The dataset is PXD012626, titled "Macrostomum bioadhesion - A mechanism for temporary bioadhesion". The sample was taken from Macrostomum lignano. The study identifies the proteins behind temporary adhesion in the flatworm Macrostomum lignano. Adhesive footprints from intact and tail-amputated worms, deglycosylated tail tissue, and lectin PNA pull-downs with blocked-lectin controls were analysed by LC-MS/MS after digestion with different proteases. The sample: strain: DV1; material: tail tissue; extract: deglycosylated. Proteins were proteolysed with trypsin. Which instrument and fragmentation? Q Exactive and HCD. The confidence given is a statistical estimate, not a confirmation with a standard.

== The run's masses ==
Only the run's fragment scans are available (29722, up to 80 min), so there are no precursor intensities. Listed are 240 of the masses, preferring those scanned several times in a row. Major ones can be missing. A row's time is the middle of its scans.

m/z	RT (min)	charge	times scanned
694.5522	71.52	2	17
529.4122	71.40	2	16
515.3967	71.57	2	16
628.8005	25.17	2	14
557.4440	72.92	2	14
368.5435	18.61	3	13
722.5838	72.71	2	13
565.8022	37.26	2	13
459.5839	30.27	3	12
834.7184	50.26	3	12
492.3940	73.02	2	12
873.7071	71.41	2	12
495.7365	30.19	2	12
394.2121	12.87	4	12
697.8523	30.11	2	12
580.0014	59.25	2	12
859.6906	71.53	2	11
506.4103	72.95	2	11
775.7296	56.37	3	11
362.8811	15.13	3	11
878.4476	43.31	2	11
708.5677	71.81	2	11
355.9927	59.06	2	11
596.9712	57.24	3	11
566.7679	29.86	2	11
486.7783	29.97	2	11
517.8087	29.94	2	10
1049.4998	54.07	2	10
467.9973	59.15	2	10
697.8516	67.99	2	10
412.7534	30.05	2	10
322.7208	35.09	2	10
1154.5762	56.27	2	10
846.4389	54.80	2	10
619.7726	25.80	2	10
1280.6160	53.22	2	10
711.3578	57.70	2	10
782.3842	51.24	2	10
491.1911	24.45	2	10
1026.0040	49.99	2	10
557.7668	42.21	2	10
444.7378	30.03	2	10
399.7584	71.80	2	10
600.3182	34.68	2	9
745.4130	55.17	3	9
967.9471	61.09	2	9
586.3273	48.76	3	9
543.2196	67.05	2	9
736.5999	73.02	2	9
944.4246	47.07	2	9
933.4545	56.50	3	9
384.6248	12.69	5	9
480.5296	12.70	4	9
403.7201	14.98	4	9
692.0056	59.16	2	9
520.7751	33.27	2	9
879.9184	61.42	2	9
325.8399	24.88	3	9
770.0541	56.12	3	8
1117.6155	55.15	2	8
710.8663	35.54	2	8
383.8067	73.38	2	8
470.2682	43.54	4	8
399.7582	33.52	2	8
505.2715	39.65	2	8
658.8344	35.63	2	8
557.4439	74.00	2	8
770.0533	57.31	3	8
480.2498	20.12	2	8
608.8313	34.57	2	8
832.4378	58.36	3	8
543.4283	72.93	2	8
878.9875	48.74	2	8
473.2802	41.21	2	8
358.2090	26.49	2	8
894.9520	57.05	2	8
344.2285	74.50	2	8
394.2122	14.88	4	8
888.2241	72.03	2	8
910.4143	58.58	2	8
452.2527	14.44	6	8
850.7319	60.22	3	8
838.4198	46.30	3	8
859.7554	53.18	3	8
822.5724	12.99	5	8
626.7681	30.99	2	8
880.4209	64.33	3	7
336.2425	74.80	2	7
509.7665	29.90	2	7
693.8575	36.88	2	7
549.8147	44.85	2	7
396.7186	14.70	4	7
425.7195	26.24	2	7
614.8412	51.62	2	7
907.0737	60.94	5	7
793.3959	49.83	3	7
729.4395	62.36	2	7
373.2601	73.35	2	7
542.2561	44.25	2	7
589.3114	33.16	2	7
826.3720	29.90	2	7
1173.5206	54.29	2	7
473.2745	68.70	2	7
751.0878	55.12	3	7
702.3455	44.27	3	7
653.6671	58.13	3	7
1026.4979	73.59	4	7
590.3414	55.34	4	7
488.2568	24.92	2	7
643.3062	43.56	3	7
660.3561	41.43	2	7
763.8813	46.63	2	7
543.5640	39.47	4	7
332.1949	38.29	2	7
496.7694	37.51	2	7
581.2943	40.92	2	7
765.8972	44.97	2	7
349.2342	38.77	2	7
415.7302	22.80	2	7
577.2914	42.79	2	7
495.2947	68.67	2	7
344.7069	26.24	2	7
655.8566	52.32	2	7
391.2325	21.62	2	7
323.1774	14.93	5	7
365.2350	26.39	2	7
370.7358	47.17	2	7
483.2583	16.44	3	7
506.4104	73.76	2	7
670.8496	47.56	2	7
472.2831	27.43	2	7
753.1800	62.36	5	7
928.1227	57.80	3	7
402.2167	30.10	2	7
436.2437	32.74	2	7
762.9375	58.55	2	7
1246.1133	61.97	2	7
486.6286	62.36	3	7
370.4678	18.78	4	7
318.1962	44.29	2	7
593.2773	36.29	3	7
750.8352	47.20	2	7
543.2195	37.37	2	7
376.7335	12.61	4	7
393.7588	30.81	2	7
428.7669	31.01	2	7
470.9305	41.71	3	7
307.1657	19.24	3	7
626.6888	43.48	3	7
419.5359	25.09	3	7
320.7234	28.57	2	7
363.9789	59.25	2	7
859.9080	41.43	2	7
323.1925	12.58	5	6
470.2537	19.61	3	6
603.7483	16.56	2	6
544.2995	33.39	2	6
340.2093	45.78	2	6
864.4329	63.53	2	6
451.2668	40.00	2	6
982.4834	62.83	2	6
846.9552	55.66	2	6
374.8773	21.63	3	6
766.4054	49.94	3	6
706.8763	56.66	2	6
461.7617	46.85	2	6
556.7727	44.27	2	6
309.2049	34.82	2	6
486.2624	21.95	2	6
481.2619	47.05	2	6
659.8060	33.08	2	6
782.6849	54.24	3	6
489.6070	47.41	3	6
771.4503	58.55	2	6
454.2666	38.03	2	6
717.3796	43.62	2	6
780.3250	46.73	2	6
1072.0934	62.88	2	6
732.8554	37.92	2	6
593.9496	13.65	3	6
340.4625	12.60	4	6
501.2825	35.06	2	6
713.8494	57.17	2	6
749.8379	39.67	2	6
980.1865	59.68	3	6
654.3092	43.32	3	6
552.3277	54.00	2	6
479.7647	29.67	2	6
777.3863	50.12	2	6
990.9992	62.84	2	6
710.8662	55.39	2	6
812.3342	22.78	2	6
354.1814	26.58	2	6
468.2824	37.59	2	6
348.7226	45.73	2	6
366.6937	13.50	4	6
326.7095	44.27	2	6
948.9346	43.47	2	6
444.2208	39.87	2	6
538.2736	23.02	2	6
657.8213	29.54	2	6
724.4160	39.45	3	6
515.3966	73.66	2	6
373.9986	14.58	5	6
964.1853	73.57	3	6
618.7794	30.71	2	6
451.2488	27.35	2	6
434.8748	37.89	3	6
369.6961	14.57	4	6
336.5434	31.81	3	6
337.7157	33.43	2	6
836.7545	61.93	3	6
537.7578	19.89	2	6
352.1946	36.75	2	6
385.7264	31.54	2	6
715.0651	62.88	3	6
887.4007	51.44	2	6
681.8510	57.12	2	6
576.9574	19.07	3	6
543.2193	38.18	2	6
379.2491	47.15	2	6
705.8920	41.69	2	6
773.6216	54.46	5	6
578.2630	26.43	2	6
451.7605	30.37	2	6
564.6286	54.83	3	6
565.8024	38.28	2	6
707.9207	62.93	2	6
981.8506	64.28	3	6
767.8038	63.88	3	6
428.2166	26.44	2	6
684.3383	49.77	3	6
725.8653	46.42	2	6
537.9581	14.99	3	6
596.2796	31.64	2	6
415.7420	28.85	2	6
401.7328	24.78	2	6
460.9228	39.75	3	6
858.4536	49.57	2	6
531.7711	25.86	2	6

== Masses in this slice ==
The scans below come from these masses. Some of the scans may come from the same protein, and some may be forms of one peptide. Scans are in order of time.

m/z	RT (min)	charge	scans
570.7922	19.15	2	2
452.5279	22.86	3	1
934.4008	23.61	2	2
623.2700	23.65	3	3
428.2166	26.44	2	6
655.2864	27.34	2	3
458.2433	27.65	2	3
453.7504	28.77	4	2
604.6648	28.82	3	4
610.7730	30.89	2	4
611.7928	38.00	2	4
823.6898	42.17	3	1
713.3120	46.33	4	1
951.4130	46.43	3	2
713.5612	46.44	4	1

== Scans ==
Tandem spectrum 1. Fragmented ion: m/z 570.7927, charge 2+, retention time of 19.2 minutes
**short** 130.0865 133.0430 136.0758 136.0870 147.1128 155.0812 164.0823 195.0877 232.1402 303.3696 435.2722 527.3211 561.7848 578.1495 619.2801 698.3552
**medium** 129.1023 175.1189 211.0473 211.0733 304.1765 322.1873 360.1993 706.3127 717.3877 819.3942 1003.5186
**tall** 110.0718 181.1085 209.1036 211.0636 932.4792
Matched peaks:
175.12: y(1) +R
232.14: y(2) +G
360.20: y(3) +Q
619.28: y(6) +GSD
706.31: y(7) +S
819.39: y(8) +I
932.48: y(9) +L
1003.52: y(10) +A
209.10: b(2) +HA
322.19: b(3) +L
435.27: b(4) +I
304.18: b(3)-H2O
181.11: a(2)
561.78: precursor-H2O++
110.07: imm H
Candidate: HALISGSDQGR [99%]

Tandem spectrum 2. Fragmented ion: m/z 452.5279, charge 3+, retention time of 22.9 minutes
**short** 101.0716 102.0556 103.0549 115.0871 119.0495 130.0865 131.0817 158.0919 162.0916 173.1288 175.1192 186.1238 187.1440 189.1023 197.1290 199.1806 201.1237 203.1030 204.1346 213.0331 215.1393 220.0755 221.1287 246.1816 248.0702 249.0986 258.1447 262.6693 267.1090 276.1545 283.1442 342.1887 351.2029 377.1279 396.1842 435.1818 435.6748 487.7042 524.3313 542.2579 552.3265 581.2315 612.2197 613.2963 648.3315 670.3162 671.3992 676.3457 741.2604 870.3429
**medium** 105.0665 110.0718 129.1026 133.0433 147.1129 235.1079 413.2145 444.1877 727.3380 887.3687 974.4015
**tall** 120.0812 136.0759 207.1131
Matched peaks:
147.11: y(1) +K
276.15: y(2) +E
413.21: y(3) +H
207.11: y(3)++
542.26: y(4) +E
613.30: y(5) +A
670.32: y(6) +G
727.34: y(7) +G
887.37: y(8) +C[Carbamidomethyl]
444.19: y(8)++
974.40: y(9) +S
487.70: y(9)++
235.11: b(2) +AY
129.10: y(1)-H2O
130.09: y(1)-NH3
258.14: y(2)-H2O
396.18: y(3)-NH3
870.34: y(8)-NH3
435.18: y(8)-H2O++
435.67: y(8)-NH3++
220.08: SC[Carbamidomethyl]-CO internal
248.07: SC[Carbamidomethyl] internal
249.10: EH-H2O internal
267.11: EH internal
102.06: imm E
110.07: imm H
120.08: imm F
133.04: imm C(cam)
136.08: imm Y
Candidate: AYFSC[Carbamidomethyl]GGAEHEK [99%]

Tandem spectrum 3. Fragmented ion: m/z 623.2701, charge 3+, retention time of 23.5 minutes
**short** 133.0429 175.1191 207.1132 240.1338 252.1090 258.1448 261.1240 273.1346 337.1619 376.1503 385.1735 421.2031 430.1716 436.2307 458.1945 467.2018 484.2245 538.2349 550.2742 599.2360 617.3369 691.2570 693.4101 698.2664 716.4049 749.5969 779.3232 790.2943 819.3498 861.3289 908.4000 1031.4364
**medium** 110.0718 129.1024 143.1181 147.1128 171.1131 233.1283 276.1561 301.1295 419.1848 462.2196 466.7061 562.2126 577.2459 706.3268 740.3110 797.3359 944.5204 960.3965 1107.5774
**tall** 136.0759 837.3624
Matched peaks:
147.11: y(1) +K
276.16: y(2) +E
462.22: y(4) +GE
577.25: y(5) +D
740.31: y(6) +Y
837.36: y(7) +P
419.18: y(7)++
908.40: y(8) +A
171.11: b(2) +VA
436.23: b(5) +AGH
550.27: b(6) +N
797.34: b(8) +SC[Carbamidomethyl]
960.40: b(9) +Y
1031.44: b(10) +A
129.10: y(1)-H2O
258.14: y(2)-H2O
819.35: y(7)-H2O
779.32: b(8)-H2O
143.12: a(2)
233.13: PY-CO internal
252.11: HN internal
261.12: PY internal
337.16: AAGH internal
376.15: PYD internal
562.21: PYDGE internal
691.26: PYDGEE internal
110.07: imm H
133.04: imm C(cam)
136.08: imm Y
Candidate: VAAGHNSC[Carbamidomethyl]YAPYDGEEK [99%]

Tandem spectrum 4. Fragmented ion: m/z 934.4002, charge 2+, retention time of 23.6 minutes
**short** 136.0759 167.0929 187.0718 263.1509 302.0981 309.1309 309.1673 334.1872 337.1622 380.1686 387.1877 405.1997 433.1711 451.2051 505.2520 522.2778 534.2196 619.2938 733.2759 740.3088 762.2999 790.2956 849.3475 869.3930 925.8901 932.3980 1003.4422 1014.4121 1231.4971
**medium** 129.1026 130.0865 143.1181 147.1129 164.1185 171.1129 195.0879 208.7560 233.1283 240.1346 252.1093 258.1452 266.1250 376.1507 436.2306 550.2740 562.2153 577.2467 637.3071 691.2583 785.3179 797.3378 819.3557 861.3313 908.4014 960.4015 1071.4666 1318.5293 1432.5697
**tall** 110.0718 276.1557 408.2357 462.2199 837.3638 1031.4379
Same neutral mass as scan 3, in a different charge state and at about the same time. The peaks in common include that scan's b(10), y(1), y(2), y(4), y(5), y(6), y(7) and y(8).
Matched peaks:
147.11: y(1) +K
276.16: y(2) +E
405.20: y(3) +E
462.22: y(4) +G
577.25: y(5) +D
740.31: y(6) +Y
837.36: y(7) +P
908.40: y(8) +A
1071.47: y(9) +Y
1231.50: y(10) +C[Carbamidomethyl]
1318.53: y(11) +S
1432.57: y(12) +N
785.32: y(13)++ +H
849.35: y(15)++ +AG
171.11: b(2) +VA
436.23: b(5) +AGH
550.27: b(6) +N
637.31: b(7) +S
797.34: b(8) +C[Carbamidomethyl]
960.40: b(9) +Y
1031.44: b(10) +A
129.10: y(1)-H2O
130.09: y(1)-NH3
258.15: y(2)-H2O
387.19: y(3)-H2O
819.36: y(7)-H2O
619.29: b(7)-H2O
1014.41: b(10)-NH3
143.12: a(2)
408.24: a(5)
522.28: a(6)
1003.44: a(10)
925.89: precursor-NH3++
167.09: GH-CO internal
187.07: GE internal
195.09: GH internal
252.11: HN internal
266.13: AGH internal
302.10: DGE internal
309.13: GHN internal
337.16: AAGH internal
376.15: PYD internal
380.17: AGHN internal
433.17: PYDG internal
562.22: PYDGE internal
691.26: PYDGEE internal
110.07: imm H
136.08: imm Y
Candidate: VAAGHNSC[Carbamidomethyl]YAPYDGEEK [99%]

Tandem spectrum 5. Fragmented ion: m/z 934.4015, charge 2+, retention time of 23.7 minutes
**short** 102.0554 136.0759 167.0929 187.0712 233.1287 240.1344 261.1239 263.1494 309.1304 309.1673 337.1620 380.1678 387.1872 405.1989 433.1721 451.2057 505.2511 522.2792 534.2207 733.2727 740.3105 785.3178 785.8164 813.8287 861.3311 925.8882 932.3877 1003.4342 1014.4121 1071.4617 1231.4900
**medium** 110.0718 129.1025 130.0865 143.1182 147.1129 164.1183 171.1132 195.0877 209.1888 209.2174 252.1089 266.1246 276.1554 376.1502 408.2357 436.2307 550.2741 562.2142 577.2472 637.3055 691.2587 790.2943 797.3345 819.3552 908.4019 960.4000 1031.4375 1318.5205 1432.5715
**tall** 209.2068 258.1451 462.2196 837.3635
Same neutral mass as scan 3, in a different charge state and at about the same time. Recurring here: that scan's b(10), y(1), y(2), y(4), y(5), y(6), y(7) and y(8).
Matched peaks:
147.11: y(1) +K
276.16: y(2) +E
405.20: y(3) +E
462.22: y(4) +G
577.25: y(5) +D
740.31: y(6) +Y
837.36: y(7) +P
908.40: y(8) +A
1071.46: y(9) +Y
1231.49: y(10) +C[Carbamidomethyl]
1318.52: y(11) +S
1432.57: y(12) +N
785.32: y(13)++ +H
813.83: y(14)++ +G
171.11: b(2) +VA
436.23: b(5) +AGH
550.27: b(6) +N
637.31: b(7) +S
797.33: b(8) +C[Carbamidomethyl]
960.40: b(9) +Y
1031.44: b(10) +A
129.10: y(1)-H2O
130.09: y(1)-NH3
258.15: y(2)-H2O
387.19: y(3)-H2O
819.36: y(7)-H2O
1014.41: b(10)-NH3
143.12: a(2)
408.24: a(5)
522.28: a(6)
925.89: precursor-NH3++
167.09: GH-CO internal
187.07: GE internal
195.09: GH internal
233.13: PY-CO internal
252.11: HN internal
261.12: PY internal
266.12: AGH internal
309.13: GHN internal
337.16: AAGH internal
376.15: PYD internal
380.17: AGHN internal
433.17: PYDG internal
562.21: PYDGE internal
691.26: PYDGEE internal
102.06: imm E
110.07: imm H
136.08: imm Y
785.82: y(13)++ 13C
Candidate: VAAGHNSC[Carbamidomethyl]YAPYDGEEK [99%]

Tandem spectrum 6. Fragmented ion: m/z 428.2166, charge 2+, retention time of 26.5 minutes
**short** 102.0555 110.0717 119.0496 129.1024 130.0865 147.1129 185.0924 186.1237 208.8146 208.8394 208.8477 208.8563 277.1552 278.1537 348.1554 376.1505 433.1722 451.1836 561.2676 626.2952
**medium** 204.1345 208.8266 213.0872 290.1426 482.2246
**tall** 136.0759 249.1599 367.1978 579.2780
Matched peaks:
147.11: y(1) +K
204.13: y(2) +G
367.20: y(3) +Y
482.22: y(4) +D
579.28: y(5) +P
290.14: y(5)++
277.16: b(2) +YI
129.10: y(1)-H2O
130.09: y(1)-NH3
186.12: y(2)-H2O
561.27: y(5)-H2O
249.16: a(2)
185.09: PD-CO internal
213.09: PD internal
376.15: PDY internal
433.17: PDYG internal
136.08: imm Y
Candidate: YIPDYGK [99%]

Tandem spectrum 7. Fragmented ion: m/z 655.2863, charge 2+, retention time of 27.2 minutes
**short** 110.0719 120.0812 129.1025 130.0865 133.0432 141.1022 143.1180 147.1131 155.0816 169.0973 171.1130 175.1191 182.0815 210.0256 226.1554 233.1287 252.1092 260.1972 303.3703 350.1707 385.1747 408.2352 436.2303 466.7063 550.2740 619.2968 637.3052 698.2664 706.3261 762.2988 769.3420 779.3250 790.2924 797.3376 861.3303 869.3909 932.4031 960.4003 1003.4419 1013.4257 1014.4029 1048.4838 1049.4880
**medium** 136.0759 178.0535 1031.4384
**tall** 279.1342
Compared with scan 4, the neutral mass is about 558.23 Da lighter. Recurring here: that scan's b(2), b(5), b(6), b(7), b(8), b(9) and b(10). Shifted by that mass: that scan's y(6) to 182.08 (y(1) here), y(7) to 279.13 (y(2) here), y(8) to 350.17 (y(3) here).
Matched peaks:
182.08: y(1) +Y
279.13: y(2) +P
350.17: y(3) +A
171.11: b(2) +VA
436.23: b(5) +AGH
550.27: b(6) +N
637.31: b(7) +S
797.34: b(8) +C[Carbamidomethyl]
960.40: b(9) +Y
1031.44: b(10) +A
619.30: b(7)-H2O
779.33: b(8)-H2O
1013.43: b(10)-H2O
1014.40: b(10)-NH3
143.12: a(2)
408.24: a(5)
769.34: a(8)
932.40: a(9)
1003.44: a(10)
141.10: AP-CO internal
169.10: AP internal
252.11: HN internal
110.07: imm H
133.04: imm C(cam)
136.08: imm Y
Candidate: VAAGHNSC[Carbamidomethyl]YAPY [99%]

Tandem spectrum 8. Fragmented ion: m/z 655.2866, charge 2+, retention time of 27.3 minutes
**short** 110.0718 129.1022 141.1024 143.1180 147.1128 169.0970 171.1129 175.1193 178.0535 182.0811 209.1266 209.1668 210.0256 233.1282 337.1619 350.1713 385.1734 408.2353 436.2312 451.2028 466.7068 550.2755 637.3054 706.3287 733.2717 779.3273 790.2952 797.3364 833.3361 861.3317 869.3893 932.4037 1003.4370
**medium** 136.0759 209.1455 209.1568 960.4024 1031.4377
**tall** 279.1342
The same precursor as scan 7 and at about the same time. Recurring here: that scan's b(6), b(7), b(8), b(9), b(10), y(1), y(2) and y(3).
Matched peaks:
182.08: y(1) +Y
279.13: y(2) +P
350.17: y(3) +A
171.11: b(2) +VA
436.23: b(5) +AGH
550.28: b(6) +N
637.31: b(7) +S
797.34: b(8) +C[Carbamidomethyl]
960.40: b(9) +Y
1031.44: b(10) +A
779.33: b(8)-H2O
143.12: a(2)
408.24: a(5)
932.40: a(9)
1003.44: a(10)
141.10: AP-CO internal
169.10: AP internal
337.16: AAGH internal
110.07: imm H
136.08: imm Y
Candidate: VAAGHNSC[Carbamidomethyl]YAPY [99%]

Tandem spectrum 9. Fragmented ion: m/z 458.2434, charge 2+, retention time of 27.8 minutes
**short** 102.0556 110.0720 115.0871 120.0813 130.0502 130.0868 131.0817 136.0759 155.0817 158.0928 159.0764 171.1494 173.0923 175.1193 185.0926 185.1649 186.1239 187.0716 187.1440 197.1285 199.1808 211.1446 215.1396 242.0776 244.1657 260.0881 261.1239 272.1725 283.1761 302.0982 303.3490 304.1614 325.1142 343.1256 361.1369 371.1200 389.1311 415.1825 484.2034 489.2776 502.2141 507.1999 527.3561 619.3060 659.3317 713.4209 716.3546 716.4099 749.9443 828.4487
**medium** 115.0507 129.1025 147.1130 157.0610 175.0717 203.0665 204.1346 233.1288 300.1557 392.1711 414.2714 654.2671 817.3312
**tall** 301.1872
Matched peaks:
147.11: y(1) +K
204.13: y(2) +G
301.19: y(3) +P
414.27: y(4) +L
527.36: y(5) +L
713.42: y(7) +GE
828.45: y(8) +D
203.07: b(2) +SD
260.09: b(3) +G
389.13: b(4) +E
502.21: b(5) +L
129.10: y(1)-H2O
130.09: y(1)-NH3
186.12: y(2)-H2O
283.18: y(3)-H2O
242.08: b(3)-H2O
371.12: b(4)-H2O
484.20: b(5)-H2O
175.07: a(2)
361.14: a(4)
155.08: PG internal
159.08: GE-CO internal
187.07: GE internal
211.14: LP internal
300.16: GEL internal
302.10: DGE internal
415.18: DGEL internal
102.06: imm E
Candidate: SDGELLPGK [99%]

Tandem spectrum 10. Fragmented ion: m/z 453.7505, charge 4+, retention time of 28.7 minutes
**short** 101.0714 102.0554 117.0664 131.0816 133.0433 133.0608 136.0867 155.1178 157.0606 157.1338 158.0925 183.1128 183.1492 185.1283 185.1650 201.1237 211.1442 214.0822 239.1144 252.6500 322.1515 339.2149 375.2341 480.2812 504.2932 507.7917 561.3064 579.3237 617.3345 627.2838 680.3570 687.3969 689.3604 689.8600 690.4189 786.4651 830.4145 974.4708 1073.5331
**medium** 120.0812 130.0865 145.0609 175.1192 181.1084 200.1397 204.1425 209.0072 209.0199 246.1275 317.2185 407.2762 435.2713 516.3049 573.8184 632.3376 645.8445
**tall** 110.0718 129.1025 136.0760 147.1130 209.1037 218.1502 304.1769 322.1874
Relative to scan 1, the neutral mass is about 671.40 Da heavier. Recurring here: scan 1's b(2), b(3) and b(4).
Matched peaks:
147.11: y(1) +K
218.15: y(2) +A
317.22: y(3) +V
480.28: y(4) +Y
690.42: y(6) +PL
516.30: y(9)++ +QGR
573.82: y(10)++ +D
617.33: y(11)++ +S
645.84: y(12)++ +G
689.36: y(13)++ +S
209.10: b(2) +HA
322.19: b(3) +L
435.27: b(4) +I
579.32: b(6) +SG
129.10: y(1)-H2O
130.09: y(1)-NH3
200.14: y(2)-H2O
201.12: y(2)-NH3
507.79: y(9)-NH3++
680.36: y(13)-H2O++
304.18: b(3)-H2O
504.29: b(5)-H2O
252.65: b(5)-H2O++
181.11: a(2)
407.28: a(4)
117.07: SG-CO internal
145.06: SG internal
157.13: AL-CO internal
183.15: PL-CO internal
185.13: AL internal
211.14: PL internal
101.07: imm Q
110.07: imm H
136.08: imm Y
689.86: y(13)++ 13C
Candidate: HALISGSDQGRPLYVAK [99%]

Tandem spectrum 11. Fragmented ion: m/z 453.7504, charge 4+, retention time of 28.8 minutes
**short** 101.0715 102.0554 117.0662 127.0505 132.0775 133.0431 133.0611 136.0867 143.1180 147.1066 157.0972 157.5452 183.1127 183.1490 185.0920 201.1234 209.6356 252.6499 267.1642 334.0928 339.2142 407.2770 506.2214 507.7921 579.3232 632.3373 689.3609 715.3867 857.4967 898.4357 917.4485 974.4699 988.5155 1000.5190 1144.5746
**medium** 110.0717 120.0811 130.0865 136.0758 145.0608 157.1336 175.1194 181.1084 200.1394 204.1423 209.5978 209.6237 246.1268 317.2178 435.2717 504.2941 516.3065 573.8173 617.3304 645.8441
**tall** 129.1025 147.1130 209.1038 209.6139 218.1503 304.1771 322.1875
Same precursor as scan 10 and at about the same time. Recurring here: that scan's y(1), y(2), y(3), y(9)++, y(10)++, y(11)++, y(12)++ and y(13)++.
Matched peaks:
147.11: y(1) +K
218.15: y(2) +A
317.22: y(3) +V
516.31: y(9)++
573.82: y(10)++ +D
617.33: y(11)++ +S
645.84: y(12)++ +G
689.36: y(13)++ +S
209.10: b(2) +HA
322.19: b(3) +L
435.27: b(4) +I
579.32: b(6) +SG
129.10: y(1)-H2O
130.09: y(1)-NH3
200.14: y(2)-H2O
201.12: y(2)-NH3
507.79: y(9)-NH3++
304.18: b(3)-H2O
504.29: b(5)-H2O
252.65: b(5)-H2O++
181.11: a(2)
407.28: a(4)
117.07: SG-CO internal
127.05: SG-H2O internal
145.06: SG internal
101.07: imm Q
110.07: imm H
136.08: imm Y
Candidate: HALISGSDQGRPLYVAK [99%]

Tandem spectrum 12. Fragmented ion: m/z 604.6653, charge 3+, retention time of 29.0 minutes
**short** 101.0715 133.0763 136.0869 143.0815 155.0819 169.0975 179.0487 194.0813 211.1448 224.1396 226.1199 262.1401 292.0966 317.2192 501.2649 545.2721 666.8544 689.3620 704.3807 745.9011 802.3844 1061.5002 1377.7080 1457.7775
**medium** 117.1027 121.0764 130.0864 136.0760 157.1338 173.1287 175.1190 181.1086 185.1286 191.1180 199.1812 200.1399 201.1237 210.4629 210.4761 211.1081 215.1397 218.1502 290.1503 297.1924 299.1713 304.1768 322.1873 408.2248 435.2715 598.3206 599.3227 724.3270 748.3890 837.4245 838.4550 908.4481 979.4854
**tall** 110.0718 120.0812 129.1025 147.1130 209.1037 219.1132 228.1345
Same neutral mass as scan 10, in a different charge state and at about the same time. Recurring here: scan 10's b(2), b(3), b(4), y(1), y(2), y(3) and y(13)++.
Matched peaks:
147.11: y(1) +K
218.15: y(2) +A
317.22: y(3) +V
1377.71: y(13)
689.36: y(13)++
745.90: y(14)++ +I
209.10: b(2) +HA
322.19: b(3) +L
435.27: b(4) +I
666.85: b(13)++
748.39: b(14)++ +Y
129.10: y(1)-H2O
130.09: y(1)-NH3
200.14: y(2)-H2O
201.12: y(2)-NH3
304.18: b(3)-H2O
181.11: a(2)
101.07: imm Q
110.07: imm H
136.08: imm Y
Candidate: HALISGSDQGRPLYVAK [99%]

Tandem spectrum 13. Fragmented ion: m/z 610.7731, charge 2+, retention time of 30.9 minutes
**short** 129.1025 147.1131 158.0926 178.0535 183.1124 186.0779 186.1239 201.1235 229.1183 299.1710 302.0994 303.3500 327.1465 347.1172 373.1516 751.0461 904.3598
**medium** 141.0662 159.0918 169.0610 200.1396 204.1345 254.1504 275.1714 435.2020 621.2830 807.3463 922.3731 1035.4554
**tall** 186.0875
Matched peaks:
147.11: y(1) +K
204.13: y(2) +G
275.17: y(3) +A
435.20: y(4) +C[Carbamidomethyl]
621.28: y(5) +W
807.35: y(7) +GE
922.37: y(8) +D
1035.46: y(9) +I
186.09: b(2) +AN
299.17: b(3) +I
129.10: y(1)-H2O
186.12: y(2)-H2O
904.36: y(8)-H2O
169.06: b(2)-NH3
158.09: a(2)
201.12: ID-CO internal
229.12: ID internal
302.10: DGE internal
347.12: WC[Carbamidomethyl] internal
373.15: GEW internal
159.09: imm W
Candidate: ANIDGEWC[Carbamidomethyl]AGK [99%]

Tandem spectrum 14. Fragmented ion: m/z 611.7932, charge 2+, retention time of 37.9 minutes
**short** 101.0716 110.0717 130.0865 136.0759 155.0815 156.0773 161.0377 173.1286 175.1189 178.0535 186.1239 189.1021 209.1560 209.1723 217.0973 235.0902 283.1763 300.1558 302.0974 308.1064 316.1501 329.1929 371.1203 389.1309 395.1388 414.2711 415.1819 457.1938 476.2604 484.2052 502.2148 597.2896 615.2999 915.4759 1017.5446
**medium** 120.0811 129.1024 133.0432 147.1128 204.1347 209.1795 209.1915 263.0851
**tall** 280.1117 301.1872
Compared with scan 9, this peptide measures about 307.10 Da heavier. Recurring here: scan 9's y(1), y(2), y(3) and y(4).
Matched peaks:
147.11: y(1) +K
204.13: y(2) +G
301.19: y(3) +P
414.27: y(4) +L
915.48: y(9)
308.11: b(2) +C[Carbamidomethyl]F
395.14: b(3) +S
129.10: y(1)-H2O
130.09: y(1)-NH3
186.12: y(2)-H2O
283.18: y(3)-H2O
133.04: a(1)
280.11: a(2)
155.08: PG internal
300.16: GEL internal
302.10: DGE internal
389.13: SDGE internal
415.18: DGEL internal
120.08: imm F
Candidate: C[Carbamidomethyl]FSDGELLPGK [99%]

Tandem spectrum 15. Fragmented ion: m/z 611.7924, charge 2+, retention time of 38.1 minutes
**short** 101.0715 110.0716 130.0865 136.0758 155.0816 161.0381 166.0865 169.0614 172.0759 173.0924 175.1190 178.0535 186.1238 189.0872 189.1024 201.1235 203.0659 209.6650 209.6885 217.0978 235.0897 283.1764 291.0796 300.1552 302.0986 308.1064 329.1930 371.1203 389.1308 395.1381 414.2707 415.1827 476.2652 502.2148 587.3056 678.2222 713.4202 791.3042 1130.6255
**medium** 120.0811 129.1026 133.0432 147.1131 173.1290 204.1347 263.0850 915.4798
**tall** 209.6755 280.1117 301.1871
The same precursor as scan 14 and at about the same time. The peaks in common include scan 14's b(2), b(3), y(1), y(2), y(3), y(4) and y(9).
Matched peaks:
147.11: y(1) +K
204.13: y(2) +G
301.19: y(3) +P
414.27: y(4) +L
713.42: y(7) +GEL
915.48: y(9) +SD
308.11: b(2) +C[Carbamidomethyl]F
395.14: b(3) +S
129.10: y(1)-H2O
130.09: y(1)-NH3
186.12: y(2)-H2O
283.18: y(3)-H2O
678.22: b(6)-H2O
791.30: b(7)-H2O
133.04: a(1)
280.11: a(2)
155.08: PG internal
203.07: SD internal
300.16: GEL internal
302.10: DGE internal
389.13: SDGE internal
415.18: DGEL internal
120.08: imm F
Candidate: C[Carbamidomethyl]FSDGELLPGK [99%]

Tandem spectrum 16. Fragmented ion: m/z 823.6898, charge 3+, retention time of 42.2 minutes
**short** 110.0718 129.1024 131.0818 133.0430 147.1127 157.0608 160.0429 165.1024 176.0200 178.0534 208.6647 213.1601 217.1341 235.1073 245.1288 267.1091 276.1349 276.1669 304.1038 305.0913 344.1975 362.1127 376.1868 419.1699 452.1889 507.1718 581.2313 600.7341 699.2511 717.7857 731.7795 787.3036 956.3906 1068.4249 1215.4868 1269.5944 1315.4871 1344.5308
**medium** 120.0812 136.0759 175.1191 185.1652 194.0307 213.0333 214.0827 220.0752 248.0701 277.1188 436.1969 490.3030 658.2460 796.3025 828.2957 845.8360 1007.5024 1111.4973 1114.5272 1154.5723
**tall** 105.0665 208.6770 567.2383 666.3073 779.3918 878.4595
Matched peaks:
175.12: y(1) +R
276.17: y(2) +T
436.20: y(3) +C[Carbamidomethyl]
567.24: y(4) +M
666.31: y(5) +V
779.39: y(6) +L
878.46: y(7) +V
1007.50: y(8) +E
1154.57: y(9) +F
1269.59: y(10) +D
1111.50: y(19)++
248.07: b(2) +SC[Carbamidomethyl]
305.09: b(3) +G
362.11: b(4) +G
699.25: b(7) +AEH
828.30: b(8) +E
956.39: b(9) +K
600.73: b(11)++ +ED
1315.49: b(12) +D
658.25: b(12)++
731.78: b(13)++ +F
796.30: b(14)++ +E
845.84: b(15)++ +V
419.17: y(3)-NH3
787.30: b(14)-H2O++
220.08: a(2)
185.17: VL-CO internal
213.16: VL internal
267.11: EH internal
277.12: FE internal
376.19: FEV internal
507.17: EDDF internal
110.07: imm H
120.08: imm F
133.04: imm C(cam)
Candidate: SC[Carbamidomethyl]GGAEHEKEDDFEVLVMC[Carbamidomethyl]TR [99%]

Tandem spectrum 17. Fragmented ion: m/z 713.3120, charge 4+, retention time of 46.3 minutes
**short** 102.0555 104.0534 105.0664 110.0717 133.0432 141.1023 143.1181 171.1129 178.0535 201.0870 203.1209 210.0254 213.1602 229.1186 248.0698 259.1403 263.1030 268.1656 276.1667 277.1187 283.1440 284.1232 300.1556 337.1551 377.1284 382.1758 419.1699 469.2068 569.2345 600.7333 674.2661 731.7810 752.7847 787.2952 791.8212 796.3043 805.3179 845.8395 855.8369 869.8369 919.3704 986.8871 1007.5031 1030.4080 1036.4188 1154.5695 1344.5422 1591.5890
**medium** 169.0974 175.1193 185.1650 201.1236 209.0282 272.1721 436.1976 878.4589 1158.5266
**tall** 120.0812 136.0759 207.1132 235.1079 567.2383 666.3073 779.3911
Against scan 16, the neutral mass is about 381.17 Da heavier. Recurring here: scan 16's y(2), y(3), y(4), y(5), y(6), y(7), y(8) and y(9). Shifted by that mass, divided by the ion's charge: that scan's b(14)++ to 986.89 (b(17)++ here), b(15)++ to 1036.42 (b(18)++ here).
Matched peaks:
175.12: y(1) +R
276.17: y(2) +T
436.20: y(3) +C[Carbamidomethyl]
567.24: y(4) +M
284.12: y(4)++
666.31: y(5) +V
779.39: y(6) +L
878.46: y(7) +V
1007.50: y(8) +E
1154.57: y(9) +F
235.11: b(2) +AY
382.18: b(3) +F
469.21: b(4) +S
986.89: b(17)++
1036.42: b(18)++ +V
259.14: y(2)-NH3
419.17: y(3)-NH3
796.30: b(8)-H2O
207.11: a(2)
185.17: VL-CO internal
201.09: AE internal
201.12: EV-CO internal
213.16: VL internal
229.12: EV internal
248.07: SC[Carbamidomethyl] internal
263.10: DF internal
277.12: FE internal
102.06: imm E
104.05: imm M
110.07: imm H
120.08: imm F
133.04: imm C(cam)
136.08: imm Y
Candidate: AYFSC[Carbamidomethyl]GGAEHEKEDDFEVLVMC[Carbamidomethyl]TR [99%]

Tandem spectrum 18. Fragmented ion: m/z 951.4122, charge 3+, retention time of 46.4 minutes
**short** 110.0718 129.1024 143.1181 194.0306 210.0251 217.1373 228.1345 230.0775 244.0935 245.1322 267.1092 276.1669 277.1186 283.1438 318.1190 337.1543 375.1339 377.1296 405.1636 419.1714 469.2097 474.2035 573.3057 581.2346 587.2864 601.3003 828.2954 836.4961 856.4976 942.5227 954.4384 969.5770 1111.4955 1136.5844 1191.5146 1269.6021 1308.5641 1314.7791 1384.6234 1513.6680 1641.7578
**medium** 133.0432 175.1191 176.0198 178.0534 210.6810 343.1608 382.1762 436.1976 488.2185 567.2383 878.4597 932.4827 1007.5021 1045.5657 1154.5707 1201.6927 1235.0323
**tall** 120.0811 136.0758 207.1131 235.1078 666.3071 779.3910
Matched peaks:
175.12: y(1) +R
276.17: y(2) +T
436.20: y(3) +C[Carbamidomethyl]
567.24: y(4) +M
666.31: y(5) +V
779.39: y(6) +L
878.46: y(7) +V
1007.50: y(8) +E
1154.57: y(9) +F
1269.60: y(10) +D
1384.62: y(11) +D
1513.67: y(12) +E
1641.76: y(13) +K
954.44: y(15)++ +HE
1111.50: y(19)++
1191.51: y(20)++ +C[Carbamidomethyl]
1235.03: y(21)++ +S
1308.56: y(22)++ +F
235.11: b(2) +AY
382.18: b(3) +F
469.21: b(4) +S
419.17: y(3)-NH3
207.11: a(2)
267.11: EH internal
277.12: FE internal
110.07: imm H
120.08: imm F
133.04: imm C(cam)
136.08: imm Y
Candidate: AYFSC[Carbamidomethyl]GGAEHEKEDDFEVLVMC[Carbamidomethyl]TR isolated at M+2 [99%]

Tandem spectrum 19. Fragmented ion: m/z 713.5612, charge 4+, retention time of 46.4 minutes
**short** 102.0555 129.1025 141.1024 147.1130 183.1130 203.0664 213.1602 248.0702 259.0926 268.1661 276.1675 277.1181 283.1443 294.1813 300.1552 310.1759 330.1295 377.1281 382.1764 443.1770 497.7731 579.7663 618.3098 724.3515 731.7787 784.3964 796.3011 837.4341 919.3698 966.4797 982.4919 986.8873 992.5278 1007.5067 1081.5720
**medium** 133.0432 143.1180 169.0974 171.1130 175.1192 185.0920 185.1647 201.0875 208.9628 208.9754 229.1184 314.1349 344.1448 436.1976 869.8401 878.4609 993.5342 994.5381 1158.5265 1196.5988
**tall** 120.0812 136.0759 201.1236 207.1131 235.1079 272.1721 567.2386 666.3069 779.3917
Matched peaks:
175.12: y(1) +R
276.17: y(2) +T
436.20: y(3) +C[Carbamidomethyl]
567.24: y(4) +M
666.31: y(5) +V
779.39: y(6) +L
878.46: y(7) +V
1007.51: y(8) +E
235.11: b(2) +AY
382.18: b(3) +F
986.89: b(17)++
207.11: a(2)
185.16: VL-CO internal
201.09: AE internal
201.12: EV-CO internal
213.16: VL internal
229.12: EV internal
248.07: SC[Carbamidomethyl] internal
277.12: FE internal
102.06: imm E
120.08: imm F
133.04: imm C(cam)
136.08: imm Y
Candidate: AYFSC[Carbamidomethyl]GGAEHEKEDDFEVLVMC[Carbamidomethyl]TR isolated at M+1 [90%]

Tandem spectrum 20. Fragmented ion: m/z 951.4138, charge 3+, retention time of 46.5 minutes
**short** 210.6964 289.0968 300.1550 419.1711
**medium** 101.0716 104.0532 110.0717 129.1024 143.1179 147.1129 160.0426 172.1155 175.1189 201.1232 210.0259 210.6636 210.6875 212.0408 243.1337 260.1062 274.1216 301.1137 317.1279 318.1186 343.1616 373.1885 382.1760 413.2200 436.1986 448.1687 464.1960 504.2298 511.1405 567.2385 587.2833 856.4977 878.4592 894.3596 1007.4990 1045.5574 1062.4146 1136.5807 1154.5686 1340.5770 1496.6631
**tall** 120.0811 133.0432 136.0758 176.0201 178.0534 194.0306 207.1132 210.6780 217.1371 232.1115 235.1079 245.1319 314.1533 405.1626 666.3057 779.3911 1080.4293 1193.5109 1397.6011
Matched peaks:
175.12: y(1) +R
436.20: y(3) +C[Carbamidomethyl]T
567.24: y(4) +M
666.31: y(5) +V
779.39: y(6) +L
878.46: y(7) +V
1007.50: y(8) +E
1154.57: y(9) +F
235.11: b(2) +AY
382.18: b(3) +F
1080.43: b(10)
419.17: y(3)-NH3
1062.41: b(10)-H2O
207.11: a(2)
504.23: LVMC[Carbamidomethyl] internal
104.05: imm M
110.07: imm H
120.08: imm F
133.04: imm C(cam)
136.08: imm Y
Candidate: AYFSC[Carbamidomethyl]GGAEHEKEDDFEVLVMC[Carbamidomethyl]TR isolated at M+2 [90%]

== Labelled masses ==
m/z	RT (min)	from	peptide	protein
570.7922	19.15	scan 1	HALISGSDQGR	Uncharacterized protein (A0A267ETW0)
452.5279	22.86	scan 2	AYFSC[Carbamidomethyl]GGAEHEK	Uncharacterized protein (A0A267ETW0)
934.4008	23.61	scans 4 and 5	VAAGHNSC[Carbamidomethyl]YAPYDGEEK	Uncharacterized protein (A0A267ETW0)
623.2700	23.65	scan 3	VAAGHNSC[Carbamidomethyl]YAPYDGEEK	Uncharacterized protein (A0A267ETW0)
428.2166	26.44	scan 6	YIPDYGK	Uncharacterized protein (A0A267ETW0)
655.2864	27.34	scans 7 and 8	VAAGHNSC[Carbamidomethyl]YAPY	Uncharacterized protein (A0A267ETW0)
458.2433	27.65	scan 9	SDGELLPGK	Uncharacterized protein (A0A267ETW0)
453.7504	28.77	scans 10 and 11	HALISGSDQGRPLYVAK	Uncharacterized protein (A0A267ETW0)
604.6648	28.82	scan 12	HALISGSDQGRPLYVAK	Uncharacterized protein (A0A267ETW0)
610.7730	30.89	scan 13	ANIDGEWC[Carbamidomethyl]AGK	Uncharacterized protein (A0A267ETW0)
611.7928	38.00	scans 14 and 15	C[Carbamidomethyl]FSDGELLPGK	Uncharacterized protein (A0A267ETW0)
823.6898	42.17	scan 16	SC[Carbamidomethyl]GGAEHEKEDDFEVLVMC[Carbamidomethyl]TR	Uncharacterized protein (A0A267ETW0)
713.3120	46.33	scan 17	AYFSC[Carbamidomethyl]GGAEHEKEDDFEVLVMC[Carbamidomethyl]TR	Uncharacterized protein (A0A267ETW0)
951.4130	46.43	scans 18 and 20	AYFSC[Carbamidomethyl]GGAEHEKEDDFEVLVMC[Carbamidomethyl]TR isolated at M+2	Uncharacterized protein (A0A267ETW0)
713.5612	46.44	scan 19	AYFSC[Carbamidomethyl]GGAEHEKEDDFEVLVMC[Carbamidomethyl]TR isolated at M+1	Uncharacterized protein (A0A267ETW0)

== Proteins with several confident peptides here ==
- Scans 1, 2, 3, 4, 5, 6, 7, 8, 9, 10, 11, 12, 13, 14, 15, 16, 17, 18, 19 and 20: 11 peptides of Uncharacterized protein (BOX15_Mlig020479g1, A0A267ETW0). These scans cover residues 42-69 and 104-162 of its 164 residues.